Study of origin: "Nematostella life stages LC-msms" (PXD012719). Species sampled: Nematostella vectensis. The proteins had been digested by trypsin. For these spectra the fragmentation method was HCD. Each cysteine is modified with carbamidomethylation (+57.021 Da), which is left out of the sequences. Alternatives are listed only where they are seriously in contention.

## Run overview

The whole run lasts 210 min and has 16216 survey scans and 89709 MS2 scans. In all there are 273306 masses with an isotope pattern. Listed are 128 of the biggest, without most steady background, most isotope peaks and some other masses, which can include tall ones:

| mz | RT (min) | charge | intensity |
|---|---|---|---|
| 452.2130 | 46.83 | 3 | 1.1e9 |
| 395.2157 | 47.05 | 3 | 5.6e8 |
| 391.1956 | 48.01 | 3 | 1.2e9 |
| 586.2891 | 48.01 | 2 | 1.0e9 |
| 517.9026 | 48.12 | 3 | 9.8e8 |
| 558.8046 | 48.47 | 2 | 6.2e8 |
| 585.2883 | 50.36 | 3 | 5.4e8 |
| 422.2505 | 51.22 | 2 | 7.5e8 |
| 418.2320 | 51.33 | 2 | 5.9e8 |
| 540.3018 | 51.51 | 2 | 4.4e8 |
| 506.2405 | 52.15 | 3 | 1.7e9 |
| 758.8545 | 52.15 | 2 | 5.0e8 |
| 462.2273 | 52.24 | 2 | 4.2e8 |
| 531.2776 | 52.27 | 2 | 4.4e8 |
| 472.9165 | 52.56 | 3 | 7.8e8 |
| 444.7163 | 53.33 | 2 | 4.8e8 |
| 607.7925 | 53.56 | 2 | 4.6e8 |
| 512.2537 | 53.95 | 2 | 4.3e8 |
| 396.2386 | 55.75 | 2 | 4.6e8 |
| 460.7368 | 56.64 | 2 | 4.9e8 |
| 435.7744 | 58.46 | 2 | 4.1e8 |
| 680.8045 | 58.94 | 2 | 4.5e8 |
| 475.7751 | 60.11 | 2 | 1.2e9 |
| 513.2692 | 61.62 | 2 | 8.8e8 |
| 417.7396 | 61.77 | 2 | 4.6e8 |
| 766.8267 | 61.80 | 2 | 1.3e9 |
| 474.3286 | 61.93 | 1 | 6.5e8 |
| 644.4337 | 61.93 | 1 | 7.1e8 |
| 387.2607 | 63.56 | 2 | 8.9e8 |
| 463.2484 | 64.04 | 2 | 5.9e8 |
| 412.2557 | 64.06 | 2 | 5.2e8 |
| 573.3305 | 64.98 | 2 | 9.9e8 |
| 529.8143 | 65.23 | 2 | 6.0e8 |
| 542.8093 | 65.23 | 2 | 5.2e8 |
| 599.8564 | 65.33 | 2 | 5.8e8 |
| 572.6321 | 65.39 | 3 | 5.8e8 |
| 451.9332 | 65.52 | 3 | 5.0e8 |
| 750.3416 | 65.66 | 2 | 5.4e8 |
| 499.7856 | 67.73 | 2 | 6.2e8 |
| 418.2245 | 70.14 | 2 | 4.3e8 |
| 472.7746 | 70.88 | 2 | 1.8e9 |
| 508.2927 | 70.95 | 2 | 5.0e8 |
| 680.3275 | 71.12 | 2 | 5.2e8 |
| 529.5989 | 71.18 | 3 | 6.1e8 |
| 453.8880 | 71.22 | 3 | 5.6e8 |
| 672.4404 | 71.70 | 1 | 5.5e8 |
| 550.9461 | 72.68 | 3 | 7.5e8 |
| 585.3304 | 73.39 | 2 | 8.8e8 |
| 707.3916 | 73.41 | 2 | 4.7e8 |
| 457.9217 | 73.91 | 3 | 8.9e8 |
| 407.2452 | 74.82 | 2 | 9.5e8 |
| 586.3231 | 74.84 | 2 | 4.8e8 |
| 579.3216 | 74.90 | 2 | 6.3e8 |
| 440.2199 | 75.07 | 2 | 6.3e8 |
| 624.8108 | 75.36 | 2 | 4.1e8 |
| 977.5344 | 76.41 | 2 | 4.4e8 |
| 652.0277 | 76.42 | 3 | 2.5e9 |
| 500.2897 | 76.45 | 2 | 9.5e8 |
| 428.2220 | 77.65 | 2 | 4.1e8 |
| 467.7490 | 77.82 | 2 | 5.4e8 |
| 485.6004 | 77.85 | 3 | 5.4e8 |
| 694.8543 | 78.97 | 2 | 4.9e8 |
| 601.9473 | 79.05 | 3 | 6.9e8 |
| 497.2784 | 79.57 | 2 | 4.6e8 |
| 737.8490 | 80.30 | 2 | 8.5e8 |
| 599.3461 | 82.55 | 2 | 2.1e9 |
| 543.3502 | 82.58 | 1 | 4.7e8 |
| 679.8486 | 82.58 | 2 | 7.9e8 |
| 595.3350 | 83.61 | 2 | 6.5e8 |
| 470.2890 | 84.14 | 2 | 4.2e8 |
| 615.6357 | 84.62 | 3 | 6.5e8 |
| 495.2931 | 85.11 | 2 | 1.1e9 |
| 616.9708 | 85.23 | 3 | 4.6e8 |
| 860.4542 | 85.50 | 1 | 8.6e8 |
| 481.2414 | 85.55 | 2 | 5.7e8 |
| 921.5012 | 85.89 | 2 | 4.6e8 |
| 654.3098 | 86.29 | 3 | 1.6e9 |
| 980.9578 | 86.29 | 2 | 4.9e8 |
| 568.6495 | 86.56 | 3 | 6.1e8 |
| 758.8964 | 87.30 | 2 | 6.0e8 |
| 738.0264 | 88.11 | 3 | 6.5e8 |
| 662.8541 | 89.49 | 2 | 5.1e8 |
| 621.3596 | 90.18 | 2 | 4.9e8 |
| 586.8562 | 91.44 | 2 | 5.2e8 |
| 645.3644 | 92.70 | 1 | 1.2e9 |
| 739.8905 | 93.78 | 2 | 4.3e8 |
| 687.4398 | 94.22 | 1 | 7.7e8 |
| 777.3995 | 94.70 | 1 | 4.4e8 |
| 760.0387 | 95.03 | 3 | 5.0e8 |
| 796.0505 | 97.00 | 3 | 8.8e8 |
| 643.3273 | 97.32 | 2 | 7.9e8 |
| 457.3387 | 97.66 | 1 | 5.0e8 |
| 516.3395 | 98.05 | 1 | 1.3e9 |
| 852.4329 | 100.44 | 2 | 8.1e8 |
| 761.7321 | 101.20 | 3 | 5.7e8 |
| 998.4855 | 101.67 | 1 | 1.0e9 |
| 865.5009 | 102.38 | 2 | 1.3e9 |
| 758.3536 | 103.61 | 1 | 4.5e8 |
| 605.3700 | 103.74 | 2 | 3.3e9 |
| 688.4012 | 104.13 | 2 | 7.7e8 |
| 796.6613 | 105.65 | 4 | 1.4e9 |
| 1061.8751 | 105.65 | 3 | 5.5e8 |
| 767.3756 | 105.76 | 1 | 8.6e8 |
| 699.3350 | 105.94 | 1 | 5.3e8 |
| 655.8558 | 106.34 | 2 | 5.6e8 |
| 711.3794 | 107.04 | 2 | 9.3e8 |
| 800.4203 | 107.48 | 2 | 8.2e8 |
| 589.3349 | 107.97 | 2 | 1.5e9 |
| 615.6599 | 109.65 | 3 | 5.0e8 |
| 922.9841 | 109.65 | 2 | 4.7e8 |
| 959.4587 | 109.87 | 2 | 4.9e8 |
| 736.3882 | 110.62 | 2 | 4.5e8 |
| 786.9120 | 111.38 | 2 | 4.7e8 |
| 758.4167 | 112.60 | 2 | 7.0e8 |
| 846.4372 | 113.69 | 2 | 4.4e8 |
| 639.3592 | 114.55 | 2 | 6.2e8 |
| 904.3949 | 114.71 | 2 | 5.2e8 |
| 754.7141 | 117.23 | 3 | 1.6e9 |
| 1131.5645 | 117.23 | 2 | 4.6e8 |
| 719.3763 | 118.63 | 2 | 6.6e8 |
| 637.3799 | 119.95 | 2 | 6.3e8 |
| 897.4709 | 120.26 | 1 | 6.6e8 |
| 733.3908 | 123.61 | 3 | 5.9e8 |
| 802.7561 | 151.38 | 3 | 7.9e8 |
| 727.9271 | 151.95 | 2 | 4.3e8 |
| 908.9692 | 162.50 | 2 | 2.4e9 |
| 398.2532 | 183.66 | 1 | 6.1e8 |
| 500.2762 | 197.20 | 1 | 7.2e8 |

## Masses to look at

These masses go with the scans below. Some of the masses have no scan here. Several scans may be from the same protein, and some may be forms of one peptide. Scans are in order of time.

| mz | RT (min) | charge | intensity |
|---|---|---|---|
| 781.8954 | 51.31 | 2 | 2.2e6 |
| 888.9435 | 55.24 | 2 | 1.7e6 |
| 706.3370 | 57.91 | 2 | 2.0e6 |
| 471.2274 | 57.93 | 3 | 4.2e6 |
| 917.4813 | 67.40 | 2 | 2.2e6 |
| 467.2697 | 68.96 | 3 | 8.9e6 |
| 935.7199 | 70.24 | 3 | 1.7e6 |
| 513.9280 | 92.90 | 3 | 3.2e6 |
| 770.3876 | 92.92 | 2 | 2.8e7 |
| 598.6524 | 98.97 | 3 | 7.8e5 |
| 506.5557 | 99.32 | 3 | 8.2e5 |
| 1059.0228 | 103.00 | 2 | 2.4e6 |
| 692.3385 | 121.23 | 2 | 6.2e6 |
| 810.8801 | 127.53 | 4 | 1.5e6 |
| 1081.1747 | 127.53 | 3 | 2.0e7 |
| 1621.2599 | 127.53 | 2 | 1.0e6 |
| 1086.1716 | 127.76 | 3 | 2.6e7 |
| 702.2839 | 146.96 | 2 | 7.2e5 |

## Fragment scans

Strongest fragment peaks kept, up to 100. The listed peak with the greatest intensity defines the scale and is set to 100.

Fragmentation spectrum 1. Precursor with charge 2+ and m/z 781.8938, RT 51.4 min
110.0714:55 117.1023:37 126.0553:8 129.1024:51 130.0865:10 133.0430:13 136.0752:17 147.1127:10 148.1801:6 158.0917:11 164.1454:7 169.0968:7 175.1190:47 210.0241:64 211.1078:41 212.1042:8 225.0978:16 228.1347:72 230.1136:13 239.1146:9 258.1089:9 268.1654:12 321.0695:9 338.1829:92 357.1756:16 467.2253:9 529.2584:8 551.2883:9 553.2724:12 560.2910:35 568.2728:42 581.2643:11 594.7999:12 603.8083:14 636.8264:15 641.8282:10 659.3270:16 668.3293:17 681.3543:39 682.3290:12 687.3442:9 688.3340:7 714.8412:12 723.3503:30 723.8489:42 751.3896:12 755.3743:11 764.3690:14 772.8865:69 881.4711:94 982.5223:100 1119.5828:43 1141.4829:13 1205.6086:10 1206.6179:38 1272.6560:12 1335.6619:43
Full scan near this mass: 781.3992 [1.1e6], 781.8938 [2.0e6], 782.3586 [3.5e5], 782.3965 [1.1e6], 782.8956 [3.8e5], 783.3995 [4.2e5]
Best candidate: VQESHTTVITEYR 0.99
Source protein: Uncharacterized protein (NEMVEDRAFT_v1g246748, A7SQE6)
Annotation:
Imm-H 110.07
Imm-Y 136.08
y1-NH3 158.09
y1 175.12
b2-NH3 211.11
internal SH 225.10
b2 228.13
internal QE-CO 230.11
internal HT 239.11
internal QE 258.11
y2 338.18
b3 357.18
y3 467.23
y9-H2O++ 551.29
a5 553.27
y9++ 560.29
y4 568.27
b5 581.26
y10-H2O++ 594.80
y10++ 603.81
y11-H2O++ 659.33
y11++ 668.33
y5 681.35
y12-H2O++ 723.35
y12-NH3++ 723.85
prec-H2O++ 772.89
y7 881.47
y8 982.52
y9 1119.58
y10 1206.62
y11 1335.66

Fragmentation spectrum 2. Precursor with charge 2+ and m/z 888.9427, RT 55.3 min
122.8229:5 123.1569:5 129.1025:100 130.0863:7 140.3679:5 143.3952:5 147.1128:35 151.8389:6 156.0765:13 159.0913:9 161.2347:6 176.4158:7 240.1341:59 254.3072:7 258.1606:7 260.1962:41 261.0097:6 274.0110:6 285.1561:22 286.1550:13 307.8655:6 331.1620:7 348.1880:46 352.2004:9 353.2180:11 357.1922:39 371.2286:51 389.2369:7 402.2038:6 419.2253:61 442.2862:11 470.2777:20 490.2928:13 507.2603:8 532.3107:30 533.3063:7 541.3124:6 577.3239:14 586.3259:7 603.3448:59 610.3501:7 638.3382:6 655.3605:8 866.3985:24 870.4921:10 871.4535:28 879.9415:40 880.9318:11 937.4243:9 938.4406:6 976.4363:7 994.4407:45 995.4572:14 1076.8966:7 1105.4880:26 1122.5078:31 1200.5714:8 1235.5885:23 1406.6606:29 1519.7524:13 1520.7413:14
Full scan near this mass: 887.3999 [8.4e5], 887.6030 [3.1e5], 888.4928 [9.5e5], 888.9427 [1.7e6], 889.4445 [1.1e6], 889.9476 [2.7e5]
Best candidate: EKLGNLQGACESTELK 0.99
Source protein: Uncharacterized protein (NEMVEDRAFT_v1g246748, A7SQE6)
Annotation:
y1-H2O 129.10
y1-NH3 130.09
y1 147.11
b2-H2O 240.13
y2 260.20
internal LGN 285.16
b3-H2O 353.22
b3 371.23
y3 389.24
y4 490.29
y5 577.32
b6-NH3 638.34
y7 866.40
prec-H2O++ 879.94
y8 937.42
y9-H2O 976.44
y9 994.44
y10-NH3 1105.49
y10 1122.51
b11 1200.57
y11 1235.59
y13 1406.66
y14 1519.75

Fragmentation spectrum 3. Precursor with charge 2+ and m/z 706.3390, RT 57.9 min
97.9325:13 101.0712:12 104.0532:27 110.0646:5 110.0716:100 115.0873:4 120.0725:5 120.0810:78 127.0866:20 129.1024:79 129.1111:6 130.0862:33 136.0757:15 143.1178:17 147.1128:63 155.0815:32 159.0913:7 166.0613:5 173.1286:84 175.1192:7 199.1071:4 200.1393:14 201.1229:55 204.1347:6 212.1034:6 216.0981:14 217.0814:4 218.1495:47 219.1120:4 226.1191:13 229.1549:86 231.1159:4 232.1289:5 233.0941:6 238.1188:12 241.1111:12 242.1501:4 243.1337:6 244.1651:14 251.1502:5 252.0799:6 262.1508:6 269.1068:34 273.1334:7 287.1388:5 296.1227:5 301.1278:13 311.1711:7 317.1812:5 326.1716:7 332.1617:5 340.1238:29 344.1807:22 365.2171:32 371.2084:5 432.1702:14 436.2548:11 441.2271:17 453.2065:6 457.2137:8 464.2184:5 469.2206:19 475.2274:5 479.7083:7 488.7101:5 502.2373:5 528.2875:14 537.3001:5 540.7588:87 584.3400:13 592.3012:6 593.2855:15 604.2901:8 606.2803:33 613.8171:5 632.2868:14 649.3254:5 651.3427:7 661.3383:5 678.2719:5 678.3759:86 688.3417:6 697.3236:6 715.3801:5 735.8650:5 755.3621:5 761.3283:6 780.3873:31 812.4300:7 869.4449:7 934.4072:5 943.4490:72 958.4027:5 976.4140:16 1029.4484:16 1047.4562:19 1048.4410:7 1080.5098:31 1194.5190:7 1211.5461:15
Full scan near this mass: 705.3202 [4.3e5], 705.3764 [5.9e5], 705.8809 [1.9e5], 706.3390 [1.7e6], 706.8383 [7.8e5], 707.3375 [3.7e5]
Best candidate: SIMHYENTAFAK 0.99
Source protein: Metalloendopeptidase (NEMVEDRAFT_v1g98917, A7RZN5)
Annotation:
Imm-M 104.05
Imm-H 110.07
Imm-F 120.08
y1-H2O 129.10
y1-NH3 130.09
Imm-Y 136.08
y1 147.11
a2 173.13
y2-H2O 200.14
b2 201.12
internal NT 216.10
y2 218.15
internal AF 219.11
internal MH-CO 241.11
internal MH 269.11
internal HY-CO 273.13
internal HY 301.13
y6++ 326.17
b3 332.16
y3 365.22
internal MHY 432.17
y4 436.25
a4 441.23
b4 469.22
b8-H2O++ 479.71
b8++ 488.71
y5 537.30
y9++ 540.76
a5 604.29
y10++ 606.28
b5 632.29
y6 651.34
prec-H2O++ 697.32
b6 761.33
y7 780.39
y8 943.45
b8-H2O 958.40
b8 976.41
b9-H2O 1029.45
b9 1047.46
y9 1080.51
b10 1194.52
y10 1211.55

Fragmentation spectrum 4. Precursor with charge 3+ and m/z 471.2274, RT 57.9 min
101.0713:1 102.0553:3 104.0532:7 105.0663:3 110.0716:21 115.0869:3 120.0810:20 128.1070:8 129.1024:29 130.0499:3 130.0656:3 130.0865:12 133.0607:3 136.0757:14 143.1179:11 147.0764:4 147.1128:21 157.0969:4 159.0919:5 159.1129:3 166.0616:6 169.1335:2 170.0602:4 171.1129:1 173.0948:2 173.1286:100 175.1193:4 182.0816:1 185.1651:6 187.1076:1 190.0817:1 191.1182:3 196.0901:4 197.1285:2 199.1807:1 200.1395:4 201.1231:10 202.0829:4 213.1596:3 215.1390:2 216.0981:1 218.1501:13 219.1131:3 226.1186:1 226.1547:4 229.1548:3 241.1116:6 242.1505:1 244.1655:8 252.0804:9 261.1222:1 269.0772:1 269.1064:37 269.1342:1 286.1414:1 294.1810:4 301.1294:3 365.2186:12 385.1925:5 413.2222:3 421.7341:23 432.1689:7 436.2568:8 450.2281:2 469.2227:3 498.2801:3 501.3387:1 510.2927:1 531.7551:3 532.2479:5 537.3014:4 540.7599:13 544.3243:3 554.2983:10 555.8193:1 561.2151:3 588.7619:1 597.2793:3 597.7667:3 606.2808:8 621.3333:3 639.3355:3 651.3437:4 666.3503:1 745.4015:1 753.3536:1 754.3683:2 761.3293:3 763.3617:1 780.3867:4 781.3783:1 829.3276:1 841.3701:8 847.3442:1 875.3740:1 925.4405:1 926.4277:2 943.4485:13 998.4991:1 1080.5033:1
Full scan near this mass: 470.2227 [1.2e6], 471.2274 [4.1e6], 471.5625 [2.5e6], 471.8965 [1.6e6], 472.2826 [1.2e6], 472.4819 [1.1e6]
The same neutral mass as scan 3, at another charge and at about the same time. Shared peaks include that scan's y4, y5, y6, y7, y8, y9, y9++ and y10++.
Best candidate: SIMHYENTAFAK 0.99
Source protein: Metalloendopeptidase (NEMVEDRAFT_v1g98917, A7RZN5)
Annotation:
Imm-E 102.06
Imm-M 104.05
Imm-H 110.07
Imm-F 120.08
y1-H2O 129.10
y1-NH3 130.09
Imm-Y 136.08
y1 147.11
a2 173.13
internal AF-CO 191.12
y2-H2O 200.14
b2 201.12
internal NT 216.10
y2 218.15
internal AF 219.11
internal MH-CO 241.11
internal MH 269.11
internal HY 301.13
y3 365.22
internal MHY 432.17
y4 436.26
b4 469.22
y9-H2O++ 531.76
y9-NH3++ 532.25
y5 537.30
y9++ 540.76
internal MHYE 561.22
b10-H2O++ 588.76
y10-H2O++ 597.28
b10++ 597.77
y10++ 606.28
y6 651.34
b6 761.33
y7-NH3 763.36
y7 780.39
b7 875.37
y8-H2O 925.44
y8-NH3 926.43
y8 943.45
y9 1080.50

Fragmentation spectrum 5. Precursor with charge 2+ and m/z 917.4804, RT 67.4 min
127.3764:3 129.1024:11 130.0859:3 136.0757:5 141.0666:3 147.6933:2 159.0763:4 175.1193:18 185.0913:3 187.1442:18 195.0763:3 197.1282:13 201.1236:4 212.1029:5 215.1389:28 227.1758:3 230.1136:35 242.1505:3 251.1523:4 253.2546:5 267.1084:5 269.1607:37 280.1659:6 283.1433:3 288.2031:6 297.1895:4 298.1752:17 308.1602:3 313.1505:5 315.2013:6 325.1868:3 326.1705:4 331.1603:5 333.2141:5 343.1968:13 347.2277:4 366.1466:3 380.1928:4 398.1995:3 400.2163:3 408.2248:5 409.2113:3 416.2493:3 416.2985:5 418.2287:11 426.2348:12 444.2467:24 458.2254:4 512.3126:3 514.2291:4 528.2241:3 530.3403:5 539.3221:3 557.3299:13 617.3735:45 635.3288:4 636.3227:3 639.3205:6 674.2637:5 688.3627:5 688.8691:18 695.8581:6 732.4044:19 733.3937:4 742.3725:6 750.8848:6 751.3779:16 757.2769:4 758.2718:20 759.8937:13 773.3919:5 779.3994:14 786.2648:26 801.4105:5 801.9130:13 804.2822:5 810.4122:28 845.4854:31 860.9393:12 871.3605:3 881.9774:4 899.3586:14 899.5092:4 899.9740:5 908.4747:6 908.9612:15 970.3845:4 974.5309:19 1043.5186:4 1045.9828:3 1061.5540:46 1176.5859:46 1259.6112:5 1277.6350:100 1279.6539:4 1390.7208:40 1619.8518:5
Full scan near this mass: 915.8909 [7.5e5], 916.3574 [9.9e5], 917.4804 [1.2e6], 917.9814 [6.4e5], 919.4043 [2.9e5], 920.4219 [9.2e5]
Best candidate: LTTQLTDSELDSNKLR 0.99
Source protein: Uncharacterized protein (NEMVEDRAFT_v1g246748, A7SQE6)
Annotation:
y1 175.12
a2 187.14
b2-H2O 197.13
internal TQ-H2O 212.10
b2 215.14
internal TQ 230.11
internal QL 242.15
y2 288.20
b3-H2O 298.18
internal TTQ-H2O 313.15
internal TQL-H2O 325.19
internal TTQ 331.16
internal TQL 343.20
a4 416.25
y3 416.30
b4-H2O 426.23
b4 444.25
internal QLTD 458.23
y4 530.34
b5-H2O 539.32
b5 557.33
y5 617.37
y11++ 639.32
y12++ 695.86
y6 732.40
y13-H2O++ 750.88
y13-NH3++ 751.38
y13++ 759.89
y14-H2O++ 801.41
y14++ 810.41
y7 845.49
y15++ 860.94
prec-H2O++ 908.47
prec-NH3++ 908.96
y8 974.53
y9 1061.55
y10 1176.59
y11-H2O 1259.61
y11 1277.64
y12 1390.72

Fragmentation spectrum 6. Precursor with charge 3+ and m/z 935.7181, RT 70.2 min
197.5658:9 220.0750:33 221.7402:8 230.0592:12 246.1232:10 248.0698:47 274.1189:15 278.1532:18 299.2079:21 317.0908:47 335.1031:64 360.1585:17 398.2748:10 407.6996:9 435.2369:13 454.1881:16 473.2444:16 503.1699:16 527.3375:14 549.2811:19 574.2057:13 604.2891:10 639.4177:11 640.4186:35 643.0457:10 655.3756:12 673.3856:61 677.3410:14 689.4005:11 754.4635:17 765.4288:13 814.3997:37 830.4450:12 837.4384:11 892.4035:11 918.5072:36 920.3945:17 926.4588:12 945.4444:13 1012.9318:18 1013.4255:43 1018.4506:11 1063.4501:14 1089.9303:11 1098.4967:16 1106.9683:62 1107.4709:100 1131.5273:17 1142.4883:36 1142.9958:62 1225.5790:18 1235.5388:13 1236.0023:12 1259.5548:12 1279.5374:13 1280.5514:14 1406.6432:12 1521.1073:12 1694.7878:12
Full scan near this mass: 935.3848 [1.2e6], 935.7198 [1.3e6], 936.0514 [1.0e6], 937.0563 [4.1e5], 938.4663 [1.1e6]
Best candidate: CSSWASTGECSANFQWMHQNCKK as its M+1 isotope 0.80; or CSSWASTGECSAN[Deamidated]FQWMHQNCKK 0.05
Source protein: Metalloendopeptidase (NEMVEDRAFT_v1g98917, A7RZN5)
Annotation for the first candidate:
a2 220.08
b2-H2O 230.06
internal SW-CO 246.12
b2 248.07
internal SW 274.12
b3-H2O 317.09
b3 335.10
y6++ 407.70
y3 435.24
b4-H2O 503.17
y4 549.28
b5-H2O 574.21
y5 677.34
y6 814.40
y7 945.44
y16++ 1012.93
y16++ iso1 1013.43
y17++ 1063.45
y18++ 1106.97
y18++ iso1 1107.47
y8 1131.53
y19++ 1142.49
y19++ iso1 1143.00
y20++ 1235.54
y10 1406.64

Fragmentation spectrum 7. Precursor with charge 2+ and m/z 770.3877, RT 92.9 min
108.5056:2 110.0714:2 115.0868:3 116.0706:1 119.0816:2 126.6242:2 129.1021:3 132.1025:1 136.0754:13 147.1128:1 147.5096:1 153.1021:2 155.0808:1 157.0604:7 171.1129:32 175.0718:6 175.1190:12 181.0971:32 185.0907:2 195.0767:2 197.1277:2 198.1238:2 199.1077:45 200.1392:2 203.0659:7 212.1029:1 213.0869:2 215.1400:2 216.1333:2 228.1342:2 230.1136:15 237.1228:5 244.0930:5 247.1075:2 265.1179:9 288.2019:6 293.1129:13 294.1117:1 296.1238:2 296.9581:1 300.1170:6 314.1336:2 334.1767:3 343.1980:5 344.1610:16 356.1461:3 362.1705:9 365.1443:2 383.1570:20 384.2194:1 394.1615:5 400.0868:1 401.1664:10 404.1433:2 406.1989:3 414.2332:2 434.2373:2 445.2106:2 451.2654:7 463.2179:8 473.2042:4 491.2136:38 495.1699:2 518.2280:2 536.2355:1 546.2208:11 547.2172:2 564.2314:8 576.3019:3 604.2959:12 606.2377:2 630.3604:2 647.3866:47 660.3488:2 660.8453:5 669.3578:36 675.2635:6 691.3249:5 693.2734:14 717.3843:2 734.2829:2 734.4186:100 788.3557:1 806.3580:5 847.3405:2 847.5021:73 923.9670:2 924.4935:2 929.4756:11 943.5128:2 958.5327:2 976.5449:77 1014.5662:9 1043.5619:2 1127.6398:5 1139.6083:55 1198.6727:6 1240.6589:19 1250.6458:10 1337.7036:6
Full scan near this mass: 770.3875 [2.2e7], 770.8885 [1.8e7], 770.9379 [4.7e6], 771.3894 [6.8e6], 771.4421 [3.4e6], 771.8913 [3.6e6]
Best candidate: SDPTYEISPVYLR 0.99
Source protein: Metalloendopeptidase (NEMVEDRAFT_v1g98917, A7RZN5)
Annotation:
Imm-Y 136.08
internal PT-CO 171.11
a2 175.07
y1 175.12
internal PT-H2O 181.10
internal SP 185.09
internal PV 197.13
internal PT 199.11
b2 203.07
internal DP 213.09
internal TY-CO 237.12
internal TY-H2O 247.11
internal TY 265.12
y2 288.20
internal YE 293.11
internal DPT-H2O 296.12
b3 300.12
internal DPT 314.13
internal PTY-H2O 344.16
internal PTY 362.17
b4-H2O 383.16
internal TYE 394.16
b4 401.17
internal YEI 406.20
y3-NH3 434.24
y3 451.27
internal PTYE 491.21
a5 536.24
b5-H2O 546.22
b5 564.23
internal PTYEI 604.30
y5-NH3 630.36
y5 647.39
y11-H2O++ 660.35
y11-NH3++ 660.85
y11++ 669.36
b6-H2O 675.26
internal PTYEIS 691.32
b6 693.27
y6 734.42
b7 806.36
y7 847.50
y8-H2O 958.53
y8 976.54
y9 1139.61
y10 1240.66
y11 1337.70

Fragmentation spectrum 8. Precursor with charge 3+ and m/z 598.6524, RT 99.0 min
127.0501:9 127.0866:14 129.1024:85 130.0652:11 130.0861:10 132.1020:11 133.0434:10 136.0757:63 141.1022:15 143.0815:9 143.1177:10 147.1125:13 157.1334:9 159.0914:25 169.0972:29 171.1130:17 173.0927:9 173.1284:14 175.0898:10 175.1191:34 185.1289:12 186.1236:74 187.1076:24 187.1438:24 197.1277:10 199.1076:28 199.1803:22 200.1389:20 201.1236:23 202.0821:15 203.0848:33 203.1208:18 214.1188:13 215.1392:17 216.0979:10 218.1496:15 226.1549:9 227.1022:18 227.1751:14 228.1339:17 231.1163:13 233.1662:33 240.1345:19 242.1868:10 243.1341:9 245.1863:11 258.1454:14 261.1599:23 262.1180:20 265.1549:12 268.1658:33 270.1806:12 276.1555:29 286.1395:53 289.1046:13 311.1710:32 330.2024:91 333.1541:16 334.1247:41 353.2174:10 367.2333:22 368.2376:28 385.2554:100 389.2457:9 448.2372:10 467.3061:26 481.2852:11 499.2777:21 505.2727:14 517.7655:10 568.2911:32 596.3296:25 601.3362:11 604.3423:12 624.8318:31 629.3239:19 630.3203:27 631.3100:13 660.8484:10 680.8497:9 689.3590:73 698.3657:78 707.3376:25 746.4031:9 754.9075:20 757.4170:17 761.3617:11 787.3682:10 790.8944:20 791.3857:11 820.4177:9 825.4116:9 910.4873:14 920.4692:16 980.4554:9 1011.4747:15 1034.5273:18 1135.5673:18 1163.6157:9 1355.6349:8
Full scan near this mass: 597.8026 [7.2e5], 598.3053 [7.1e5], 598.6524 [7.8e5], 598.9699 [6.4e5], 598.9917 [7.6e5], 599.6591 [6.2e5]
Best candidate: GDLLFLTNYKEDPIR 0.99
Source protein: Signal peptidase complex catalytic subunit SEC11 (NEMVEDRAFT_v1g166728, A7S5L9)
Annotation:
Imm-Y 136.08
y1 175.12
a3 258.15
b3 286.14
y3 385.26
y8++ 517.77
y9++ 568.29
y10++ 624.83
y5 629.32
y11-H2O++ 689.36
y11++ 698.37
y12++ 754.91
y6 757.42
y8 1034.53
y9 1135.57

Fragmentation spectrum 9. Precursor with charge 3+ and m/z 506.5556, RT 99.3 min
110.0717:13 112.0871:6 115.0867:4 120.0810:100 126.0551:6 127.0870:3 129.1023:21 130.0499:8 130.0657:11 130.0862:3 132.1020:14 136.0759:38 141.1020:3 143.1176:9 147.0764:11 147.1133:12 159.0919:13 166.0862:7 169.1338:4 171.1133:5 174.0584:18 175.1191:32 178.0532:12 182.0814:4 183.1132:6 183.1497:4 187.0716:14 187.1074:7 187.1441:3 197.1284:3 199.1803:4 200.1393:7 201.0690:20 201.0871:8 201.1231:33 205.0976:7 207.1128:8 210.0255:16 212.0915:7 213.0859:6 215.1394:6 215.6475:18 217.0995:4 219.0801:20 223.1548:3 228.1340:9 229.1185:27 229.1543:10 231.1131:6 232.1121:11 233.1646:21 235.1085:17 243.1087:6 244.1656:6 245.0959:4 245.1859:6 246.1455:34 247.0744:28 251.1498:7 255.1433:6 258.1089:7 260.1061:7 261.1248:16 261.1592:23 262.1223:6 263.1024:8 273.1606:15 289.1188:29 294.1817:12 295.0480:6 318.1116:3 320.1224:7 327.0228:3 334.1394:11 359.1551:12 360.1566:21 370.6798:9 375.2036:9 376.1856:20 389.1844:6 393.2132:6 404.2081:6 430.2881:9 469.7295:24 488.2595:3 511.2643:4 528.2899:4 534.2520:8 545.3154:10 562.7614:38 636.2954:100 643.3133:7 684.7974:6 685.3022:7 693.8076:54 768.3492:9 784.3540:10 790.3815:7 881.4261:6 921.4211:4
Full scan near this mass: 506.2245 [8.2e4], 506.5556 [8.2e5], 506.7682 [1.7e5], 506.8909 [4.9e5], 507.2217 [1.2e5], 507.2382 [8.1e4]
Best candidate: MDFGEMFDDVRR 0.99
Source protein: Signal peptidase complex catalytic subunit SEC11 (NEMVEDRAFT_v1g166728, A7S5L9)
Annotation:
Imm-R-NH3 112.09
Imm-F 120.08
y1 175.12
y3++ 215.65
a2 219.08
b2 247.07
y4++ 273.16
internal GEM 318.11
internal DFG 320.12
internal FGE 334.14
y6++ 404.21
y3 430.29
y7++ 469.73
y4-NH3 528.29
y8++ 534.25
y4 545.32
y9++ 562.76
y10++ 636.30
y5-NH3 643.31
y11-H2O++ 684.80
y11-NH3++ 685.30
y11++ 693.81
y6-NH3 790.38
y7-NH3 921.42

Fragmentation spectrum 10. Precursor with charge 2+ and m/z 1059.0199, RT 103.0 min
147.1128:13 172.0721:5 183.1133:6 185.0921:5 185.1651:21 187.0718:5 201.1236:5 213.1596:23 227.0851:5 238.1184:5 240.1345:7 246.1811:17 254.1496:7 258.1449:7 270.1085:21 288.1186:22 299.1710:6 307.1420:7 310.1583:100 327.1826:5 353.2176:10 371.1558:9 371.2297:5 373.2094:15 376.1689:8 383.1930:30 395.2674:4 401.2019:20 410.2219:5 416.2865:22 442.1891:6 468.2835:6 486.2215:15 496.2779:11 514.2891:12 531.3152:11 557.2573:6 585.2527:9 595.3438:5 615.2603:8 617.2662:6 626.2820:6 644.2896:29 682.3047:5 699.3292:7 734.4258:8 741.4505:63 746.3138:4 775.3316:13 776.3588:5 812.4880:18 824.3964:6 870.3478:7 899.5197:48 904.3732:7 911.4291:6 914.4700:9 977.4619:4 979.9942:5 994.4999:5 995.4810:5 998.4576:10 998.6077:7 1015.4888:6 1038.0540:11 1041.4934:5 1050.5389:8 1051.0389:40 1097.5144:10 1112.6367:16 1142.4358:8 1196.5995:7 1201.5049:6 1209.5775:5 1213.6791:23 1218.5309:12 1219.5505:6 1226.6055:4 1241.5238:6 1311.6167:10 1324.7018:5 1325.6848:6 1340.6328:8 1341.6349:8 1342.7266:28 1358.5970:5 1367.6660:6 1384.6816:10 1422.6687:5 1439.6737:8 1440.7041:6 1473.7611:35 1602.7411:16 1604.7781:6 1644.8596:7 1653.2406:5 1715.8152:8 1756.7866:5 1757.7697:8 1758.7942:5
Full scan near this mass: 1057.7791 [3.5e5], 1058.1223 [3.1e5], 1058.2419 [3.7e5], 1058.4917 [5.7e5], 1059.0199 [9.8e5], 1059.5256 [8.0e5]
Best candidate: DATIIYQDVVSSHEYTFK as its M+1 isotope 0.99
Source protein: Uncharacterized protein (NEMVEDRAFT_v1g246748, A7SQE6)
Annotation:
y1 147.11
b2 187.07
b3-H2O 270.11
b3 288.12
a4 373.21
b4-H2O 383.19
b4 401.20
b5-H2O 496.28
b5 514.29
y6 824.40
y7 911.43
y8 998.46
y9 1097.51
y10 1196.60
y11 1311.62
y12-NH3 1422.67
y12 1439.67
y13 1602.74
y14 1715.82

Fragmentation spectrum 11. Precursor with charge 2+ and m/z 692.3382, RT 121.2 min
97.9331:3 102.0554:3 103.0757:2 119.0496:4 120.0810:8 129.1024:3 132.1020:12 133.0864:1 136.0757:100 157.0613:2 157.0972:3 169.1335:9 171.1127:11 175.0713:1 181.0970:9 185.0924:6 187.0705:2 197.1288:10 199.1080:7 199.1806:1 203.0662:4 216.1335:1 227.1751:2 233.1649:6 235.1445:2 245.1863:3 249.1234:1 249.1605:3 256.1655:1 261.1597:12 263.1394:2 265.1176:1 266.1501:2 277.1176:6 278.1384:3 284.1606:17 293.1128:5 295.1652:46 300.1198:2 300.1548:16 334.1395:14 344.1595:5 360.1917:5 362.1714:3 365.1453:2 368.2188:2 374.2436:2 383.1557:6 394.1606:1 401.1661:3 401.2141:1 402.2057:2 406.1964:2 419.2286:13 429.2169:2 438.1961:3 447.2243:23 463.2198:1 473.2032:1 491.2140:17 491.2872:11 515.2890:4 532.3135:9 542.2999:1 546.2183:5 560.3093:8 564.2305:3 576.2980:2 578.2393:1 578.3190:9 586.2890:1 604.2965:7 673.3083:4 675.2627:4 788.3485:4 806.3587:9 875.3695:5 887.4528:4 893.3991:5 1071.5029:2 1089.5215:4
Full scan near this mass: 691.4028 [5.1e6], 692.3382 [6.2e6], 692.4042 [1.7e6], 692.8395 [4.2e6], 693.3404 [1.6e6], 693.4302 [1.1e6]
Relative to scan 7, this peptide measures about 156.10 Da lighter. Recurring here: that scan's b2, b3, b4, b5 and b7. Shifted by that mass: that scan's y2 to 132.10 (y1 here), y3 to 295.17 (y2 here), y5 to 491.29 (y4 here), y6 to 578.32 (y5 here).
Best candidate: SDPTYEISPVYL 0.99
Source protein: Metalloendopeptidase (NEMVEDRAFT_v1g98917, A7RZN5)
Annotation:
Imm-E 102.06
y1 132.10
Imm-Y 136.08
internal SP-CO 157.10
internal PV-CO 169.13
internal PT-CO 171.11
a2 175.07
internal PT-H2O 181.10
internal SP 185.09
internal PV 197.13
internal PT 199.11
b2 203.07
internal VY-CO 235.14
internal VY 263.14
internal TY 265.12
internal SPV-H2O 266.15
internal SPV 284.16
internal YE 293.11
y2 295.17
b3 300.12
internal PTY-H2O 344.16
internal PVY 360.19
internal PTY 362.17
b4-H2O 383.16
internal TYE 394.16
b4 401.17
internal YEI 406.20
internal SPVY 447.22
internal PTYE 491.21
y4 491.29
b5-H2O 546.22
y5-H2O 560.31
b5 564.23
y5 578.32
internal PTYEI 604.30
b6-H2O 675.26
b7-H2O 788.35
b7 806.36
b10-H2O 1071.50

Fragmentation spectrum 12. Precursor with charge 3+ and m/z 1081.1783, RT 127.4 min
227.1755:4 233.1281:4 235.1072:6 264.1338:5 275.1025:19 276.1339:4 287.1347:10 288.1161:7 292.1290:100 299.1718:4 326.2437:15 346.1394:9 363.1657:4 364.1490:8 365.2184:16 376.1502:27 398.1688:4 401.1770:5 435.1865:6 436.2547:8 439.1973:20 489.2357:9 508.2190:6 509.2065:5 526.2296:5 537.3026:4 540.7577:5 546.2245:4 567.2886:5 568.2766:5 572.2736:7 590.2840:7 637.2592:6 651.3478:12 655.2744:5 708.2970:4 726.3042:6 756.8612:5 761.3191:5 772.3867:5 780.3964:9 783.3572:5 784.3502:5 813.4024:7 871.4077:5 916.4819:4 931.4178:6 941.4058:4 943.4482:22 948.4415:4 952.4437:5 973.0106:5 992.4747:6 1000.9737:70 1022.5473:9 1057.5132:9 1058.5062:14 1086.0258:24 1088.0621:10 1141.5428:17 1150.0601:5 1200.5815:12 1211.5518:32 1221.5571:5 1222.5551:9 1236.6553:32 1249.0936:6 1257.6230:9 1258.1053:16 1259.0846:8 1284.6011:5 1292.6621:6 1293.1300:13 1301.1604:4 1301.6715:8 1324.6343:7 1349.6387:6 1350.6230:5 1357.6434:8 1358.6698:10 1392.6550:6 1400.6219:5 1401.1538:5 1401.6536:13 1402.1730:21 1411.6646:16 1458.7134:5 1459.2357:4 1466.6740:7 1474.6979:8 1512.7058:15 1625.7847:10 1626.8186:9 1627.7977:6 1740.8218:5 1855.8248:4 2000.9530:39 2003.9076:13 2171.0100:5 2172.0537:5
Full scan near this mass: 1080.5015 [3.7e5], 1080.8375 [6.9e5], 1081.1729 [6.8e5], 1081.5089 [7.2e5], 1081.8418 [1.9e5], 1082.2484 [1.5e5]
Best candidate: YQFSEANTQGLPYDLTSIMHYENTAFAK as its M+2 isotope 0.99
Source protein: Metalloendopeptidase (NEMVEDRAFT_v1g98917, A7RZN5)
Annotation:
internal FS 235.11
a2 264.13
b2-NH3 275.10
internal QF 276.13
internal ANT 287.13
internal SEA 288.12
b2 292.13
internal QGL 299.17
internal FSE-H2O 346.14
internal QFS 363.17
internal FSE 364.15
y3 365.22
internal PYD 376.15
internal NTQG 401.18
internal FSEA 435.19
y4 436.25
b3 439.20
internal LPYD 489.24
b4-H2O 508.22
b4-NH3 509.21
b4 526.23
y5 537.30
y9++ 540.76
internal PYDLT 590.28
b5-H2O 637.26
y6 651.35
b5 655.27
b6-H2O 708.30
b6 726.30
y13++ 756.86
y7 780.40
y14++ 813.40
b8 941.41
y8 943.45
y16++ 952.44
y17++ 1000.97
y18++ 1057.51
y19++ 1086.03
y20-NH3++ 1141.54
y20++ 1150.06
y21++ 1200.58
y10 1211.55
b11-H2O 1221.56
b11-H2O iso1 1222.56
y22-NH3++ 1249.09
y23-NH3++ 1284.60
y23++ 1293.13
y11 1324.63
y24++ 1357.64
y25-NH3++ 1392.66
y25++ 1401.15
y25++ iso1 1401.65
y12 1411.66
y26++ 1474.70
y13 1512.71
y14 1625.78
y15 1740.82
y17 2000.95

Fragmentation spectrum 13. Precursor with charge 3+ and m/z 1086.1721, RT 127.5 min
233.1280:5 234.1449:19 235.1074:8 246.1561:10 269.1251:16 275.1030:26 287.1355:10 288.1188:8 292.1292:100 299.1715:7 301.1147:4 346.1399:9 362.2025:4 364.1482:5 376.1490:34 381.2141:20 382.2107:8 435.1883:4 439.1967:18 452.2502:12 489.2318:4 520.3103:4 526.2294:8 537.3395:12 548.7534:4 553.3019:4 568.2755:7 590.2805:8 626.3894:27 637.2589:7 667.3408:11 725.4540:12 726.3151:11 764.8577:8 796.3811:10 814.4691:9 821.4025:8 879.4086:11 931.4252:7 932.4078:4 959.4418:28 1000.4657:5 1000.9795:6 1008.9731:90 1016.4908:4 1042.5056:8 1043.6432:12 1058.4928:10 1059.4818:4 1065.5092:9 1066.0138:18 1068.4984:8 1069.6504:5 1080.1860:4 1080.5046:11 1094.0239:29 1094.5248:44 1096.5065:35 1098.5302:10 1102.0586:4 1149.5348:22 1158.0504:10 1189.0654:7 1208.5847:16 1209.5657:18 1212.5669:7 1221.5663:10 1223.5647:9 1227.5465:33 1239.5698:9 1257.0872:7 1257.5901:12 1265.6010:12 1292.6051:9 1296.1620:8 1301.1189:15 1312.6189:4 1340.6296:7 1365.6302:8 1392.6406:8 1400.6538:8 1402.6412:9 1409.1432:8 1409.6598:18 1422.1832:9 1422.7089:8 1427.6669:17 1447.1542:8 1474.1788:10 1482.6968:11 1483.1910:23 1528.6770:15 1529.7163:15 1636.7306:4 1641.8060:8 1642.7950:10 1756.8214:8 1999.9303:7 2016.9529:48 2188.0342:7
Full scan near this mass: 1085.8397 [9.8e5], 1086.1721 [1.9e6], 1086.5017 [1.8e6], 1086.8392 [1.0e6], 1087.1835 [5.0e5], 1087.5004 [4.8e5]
Best candidate: YQFSEANTQGLPYDLTSIM[Oxidation]HYENTAFAK as its M+1 isotope 0.85; or YQFSEANTQGLPYDLTSIMH[Oxidation]YENTAFAK as its M+1 isotope 0.15
Source protein: Metalloendopeptidase (NEMVEDRAFT_v1g98917, A7RZN5)
Annotation for the first candidate:
internal FS 235.11
internal ANT-H2O 269.13
b2-NH3 275.10
internal ANT 287.14
internal SEA 288.12
b2 292.13
internal QGL 299.17
internal FSE-H2O 346.14
internal FSE 364.15
internal PYD 376.15
internal FSEA 435.19
b3 439.20
internal LPYD 489.23
b4 526.23
internal PYDLT 590.28
b5-H2O 637.26
b6 726.32
y13++ 764.86
y14++ 821.40
y17-NH3++ 1000.47
y17++ 1008.97
y18++ 1065.51
y18++ iso1 1066.01
y9 1080.50
y19++ 1094.02
y19++ iso1 1094.52
y20-NH3++ 1149.53
y20++ 1158.05
y21++ 1208.58
b11-H2O 1221.57
y10 1227.55
b11 1239.57
y22-NH3++ 1257.09
y22-NH3++ iso1 1257.59
y22++ 1265.60
y23-NH3++ 1292.61
y23++ 1301.12
y11 1340.63
y24++ 1365.63
y25-NH3++ 1400.65
y25++ 1409.14
y12-H2O 1409.66
y12 1427.67
y26-NH3++ 1474.18
y26++ 1482.70
y26++ iso1 1483.19
y14 1641.81
y15 1756.82
y17-NH3 1999.93
y17 2016.95

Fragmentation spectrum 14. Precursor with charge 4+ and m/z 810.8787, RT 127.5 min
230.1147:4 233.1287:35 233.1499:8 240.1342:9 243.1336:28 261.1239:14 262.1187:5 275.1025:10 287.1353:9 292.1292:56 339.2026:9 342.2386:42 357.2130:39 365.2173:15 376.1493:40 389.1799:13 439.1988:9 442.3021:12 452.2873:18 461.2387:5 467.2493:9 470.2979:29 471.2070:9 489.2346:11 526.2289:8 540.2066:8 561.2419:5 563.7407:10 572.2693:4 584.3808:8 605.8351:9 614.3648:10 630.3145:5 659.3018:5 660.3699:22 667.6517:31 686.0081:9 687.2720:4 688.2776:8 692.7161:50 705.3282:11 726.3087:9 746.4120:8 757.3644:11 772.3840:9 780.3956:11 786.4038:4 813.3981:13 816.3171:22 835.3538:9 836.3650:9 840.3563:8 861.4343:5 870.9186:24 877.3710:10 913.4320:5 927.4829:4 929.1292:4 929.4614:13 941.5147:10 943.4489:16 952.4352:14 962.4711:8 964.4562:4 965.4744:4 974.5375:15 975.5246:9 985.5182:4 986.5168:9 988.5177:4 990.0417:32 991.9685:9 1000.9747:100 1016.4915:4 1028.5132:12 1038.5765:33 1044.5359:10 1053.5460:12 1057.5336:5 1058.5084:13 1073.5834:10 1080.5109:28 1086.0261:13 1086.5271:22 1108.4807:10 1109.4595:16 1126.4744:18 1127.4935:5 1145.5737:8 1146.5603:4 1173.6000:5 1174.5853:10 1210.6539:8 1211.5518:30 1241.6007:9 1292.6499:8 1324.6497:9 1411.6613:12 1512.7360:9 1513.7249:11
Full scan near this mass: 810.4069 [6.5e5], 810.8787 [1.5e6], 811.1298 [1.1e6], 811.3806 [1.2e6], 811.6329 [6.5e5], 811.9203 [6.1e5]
Best candidate: YQFSEANTQGLPYDLTSIMHYENTAFAK as its M+1 isotope 0.99
Source protein: Metalloendopeptidase (NEMVEDRAFT_v1g98917, A7RZN5)
Annotation:
b2-NH3 275.10
internal ANT 287.14
b2 292.13
y3 365.22
internal PYD 376.15
b3 439.20
internal LPYD 489.23
b4 526.23
y17+++ 667.65
b6 726.31
y7 780.40
y14++ 813.40
b7 840.36
y15++ 870.92
y8 943.45
y16++ 952.44
y17-H2O++ 991.97
y17++ 1000.97
y18++ 1057.53
y9 1080.51
y19++ 1086.03
y19++ iso1 1086.53
b10-H2O 1108.48
b10-NH3 1109.46
b10 1126.47
y10 1211.55
y11 1324.65
y12 1411.66
y13 1512.74

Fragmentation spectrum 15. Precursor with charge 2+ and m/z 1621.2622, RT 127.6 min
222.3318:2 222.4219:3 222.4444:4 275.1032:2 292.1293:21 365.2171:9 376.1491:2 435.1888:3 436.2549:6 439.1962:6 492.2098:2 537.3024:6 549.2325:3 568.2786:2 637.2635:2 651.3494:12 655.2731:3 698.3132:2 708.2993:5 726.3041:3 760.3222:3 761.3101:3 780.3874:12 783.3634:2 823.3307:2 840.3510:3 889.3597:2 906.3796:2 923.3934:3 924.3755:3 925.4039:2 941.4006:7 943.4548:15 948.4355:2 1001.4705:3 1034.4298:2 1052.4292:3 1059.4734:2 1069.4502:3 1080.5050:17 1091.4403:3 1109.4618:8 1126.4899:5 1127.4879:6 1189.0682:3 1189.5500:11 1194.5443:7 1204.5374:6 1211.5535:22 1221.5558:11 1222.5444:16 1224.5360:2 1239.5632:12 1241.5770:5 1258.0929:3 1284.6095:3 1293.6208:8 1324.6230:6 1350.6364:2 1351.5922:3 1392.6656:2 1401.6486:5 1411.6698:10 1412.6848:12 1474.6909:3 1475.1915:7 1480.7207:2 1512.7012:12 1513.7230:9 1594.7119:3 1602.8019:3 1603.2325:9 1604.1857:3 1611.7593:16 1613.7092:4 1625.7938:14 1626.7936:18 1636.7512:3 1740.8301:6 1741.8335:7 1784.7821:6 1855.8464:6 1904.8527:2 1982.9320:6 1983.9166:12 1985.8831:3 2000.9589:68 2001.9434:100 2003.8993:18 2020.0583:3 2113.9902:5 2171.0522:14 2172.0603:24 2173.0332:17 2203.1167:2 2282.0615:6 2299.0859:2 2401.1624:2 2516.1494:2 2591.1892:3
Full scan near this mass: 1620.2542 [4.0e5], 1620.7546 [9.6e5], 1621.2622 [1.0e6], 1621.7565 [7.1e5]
Best candidate: YQFSEANTQGLPYDLTSIMHYENTAFAK as its M+2 isotope 0.99
Source protein: Metalloendopeptidase (NEMVEDRAFT_v1g98917, A7RZN5)
Annotation:
b2-NH3 275.10
b2 292.13
y3 365.22
internal PYD 376.15
internal FSEA 435.19
y4 436.25
b3 439.20
internal QFSE 492.21
y5 537.30
b5-H2O 637.26
y6 651.35
b5 655.27
a6 698.31
b6-H2O 708.30
b6 726.30
y7 780.39
b7-NH3 823.33
b7 840.35
b8-H2O 923.39
b8-NH3 924.38
b8 941.40
y8 943.45
b9-NH3 1052.43
b9 1069.45
y9 1080.51
b10-NH3 1109.46
b10 1126.49
b10 iso1 1127.49
y10-NH3 1194.54
y10 1211.55
b11-H2O 1221.56
b11-NH3 1222.54
b11 1239.56
y23-NH3++ 1284.61
y11 1324.62
y25-NH3++ 1392.67
y12 1411.67
y12 iso1 1412.68
y26++ 1474.69
y26++ iso1 1475.19
y13 1512.70
prec-NH3++ 1611.76
y14 1625.79
y14 iso1 1626.79
y15 1740.83
y15 iso1 1741.83
y17-H2O 1982.93
y17-NH3 1983.92
y17 2000.96
y18 2113.99
y19 2171.05
y19 iso1 2172.06
y20-NH3 2282.06
y20 2299.09

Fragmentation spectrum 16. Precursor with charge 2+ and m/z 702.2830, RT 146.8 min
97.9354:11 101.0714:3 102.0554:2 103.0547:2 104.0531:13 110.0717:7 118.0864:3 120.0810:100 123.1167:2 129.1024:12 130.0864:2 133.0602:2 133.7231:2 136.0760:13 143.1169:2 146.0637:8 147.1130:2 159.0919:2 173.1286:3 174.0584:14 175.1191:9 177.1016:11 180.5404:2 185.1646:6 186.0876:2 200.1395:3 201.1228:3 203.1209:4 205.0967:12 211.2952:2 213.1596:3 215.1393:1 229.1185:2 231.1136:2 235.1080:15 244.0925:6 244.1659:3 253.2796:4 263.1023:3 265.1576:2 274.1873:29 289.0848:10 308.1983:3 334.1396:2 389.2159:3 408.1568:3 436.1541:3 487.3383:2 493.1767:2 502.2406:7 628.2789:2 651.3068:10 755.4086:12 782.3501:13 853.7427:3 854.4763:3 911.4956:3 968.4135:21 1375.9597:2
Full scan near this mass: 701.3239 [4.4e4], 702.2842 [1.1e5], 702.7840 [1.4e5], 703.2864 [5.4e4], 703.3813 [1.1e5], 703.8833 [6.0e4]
Best candidate: [Acetyl]-MDFGEMFDDVR 0.99
Source protein: Signal peptidase complex catalytic subunit SEC11 (NEMVEDRAFT_v1g166728, A7S5L9)
Annotation:
Imm-E 102.06
Imm-M 104.05
Imm-F 120.08
a1 146.06
b1 174.06
y1 175.12
internal FG-CO 177.10
internal FG 205.10
internal DF-CO 235.11
internal DF 263.10
y2 274.19
b2 289.08
internal FGE 334.14
y3 389.22
a3 408.16
b3 436.15
b4 493.18
y5 651.31
y6 782.35
y8 968.41

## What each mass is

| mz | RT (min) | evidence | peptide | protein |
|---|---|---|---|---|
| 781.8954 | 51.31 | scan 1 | VQESHTTVITEYR | Uncharacterized protein (A7SQE6) |
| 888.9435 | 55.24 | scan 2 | EKLGNLQGACESTELK | Uncharacterized protein (A7SQE6) |
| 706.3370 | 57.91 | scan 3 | SIMHYENTAFAK | Metalloendopeptidase (A7RZN5) |
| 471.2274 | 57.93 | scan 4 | SIMHYENTAFAK | Metalloendopeptidase (A7RZN5) |
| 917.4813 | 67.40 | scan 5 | LTTQLTDSELDSNKLR | Uncharacterized protein (A7SQE6) |
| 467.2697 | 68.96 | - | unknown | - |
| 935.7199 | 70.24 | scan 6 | CSSWASTGECSANFQWMHQNCKK as its M+1 isotope (uncertain) | Metalloendopeptidase (A7RZN5) |
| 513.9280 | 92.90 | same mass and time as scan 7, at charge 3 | SDPTYEISPVYLR | Metalloendopeptidase (A7RZN5) |
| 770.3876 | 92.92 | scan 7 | SDPTYEISPVYLR | Metalloendopeptidase (A7RZN5) |
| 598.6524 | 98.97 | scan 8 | GDLLFLTNYKEDPIR | Signal peptidase complex catalytic subunit SEC11 (A7S5L9) |
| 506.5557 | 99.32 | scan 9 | MDFGEMFDDVRR | Signal peptidase complex catalytic subunit SEC11 (A7S5L9) |
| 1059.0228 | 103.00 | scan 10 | DATIIYQDVVSSHEYTFK as its M+1 isotope | Uncharacterized protein (A7SQE6) |
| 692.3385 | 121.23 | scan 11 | SDPTYEISPVYL | Metalloendopeptidase (A7RZN5) |
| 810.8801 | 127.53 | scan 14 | YQFSEANTQGLPYDLTSIMHYENTAFAK as its M+1 isotope | Metalloendopeptidase (A7RZN5) |
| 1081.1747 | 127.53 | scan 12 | YQFSEANTQGLPYDLTSIMHYENTAFAK as its M+2 isotope | Metalloendopeptidase (A7RZN5) |
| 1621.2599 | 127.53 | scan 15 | YQFSEANTQGLPYDLTSIMHYENTAFAK as its M+2 isotope | Metalloendopeptidase (A7RZN5) |
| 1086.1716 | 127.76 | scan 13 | YQFSEANTQGLPYDLTSIM[Oxidation]HYENTAFAK as its M+1 isotope (site uncertain) | Metalloendopeptidase (A7RZN5) |
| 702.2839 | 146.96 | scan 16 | [Acetyl]-MDFGEMFDDVR | Signal peptidase complex catalytic subunit SEC11 (A7S5L9) |

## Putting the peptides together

- Scans 1, 2, 5 and 10: 4 peptides of Uncharacterized protein (NEMVEDRAFT_v1g246748, A7SQE6). These scans cover residues 49-61, 91-106, 112-129 and 183-198 of its 1604 residues.
- Scans 3, 4, 6, 7, 11, 12, 13, 14 and 15: 5 peptides of Metalloendopeptidase (NEMVEDRAFT_v1g98917, A7RZN5). These scans cover residues 115-142, 154-166 and 242-264 of its 282 residues.
- Scans 8, 9 and 16: 3 peptides of Signal peptidase complex catalytic subunit SEC11 (NEMVEDRAFT_v1g166728, A7S5L9). These scans cover residues 1-12 and 64-78 of its 179 residues.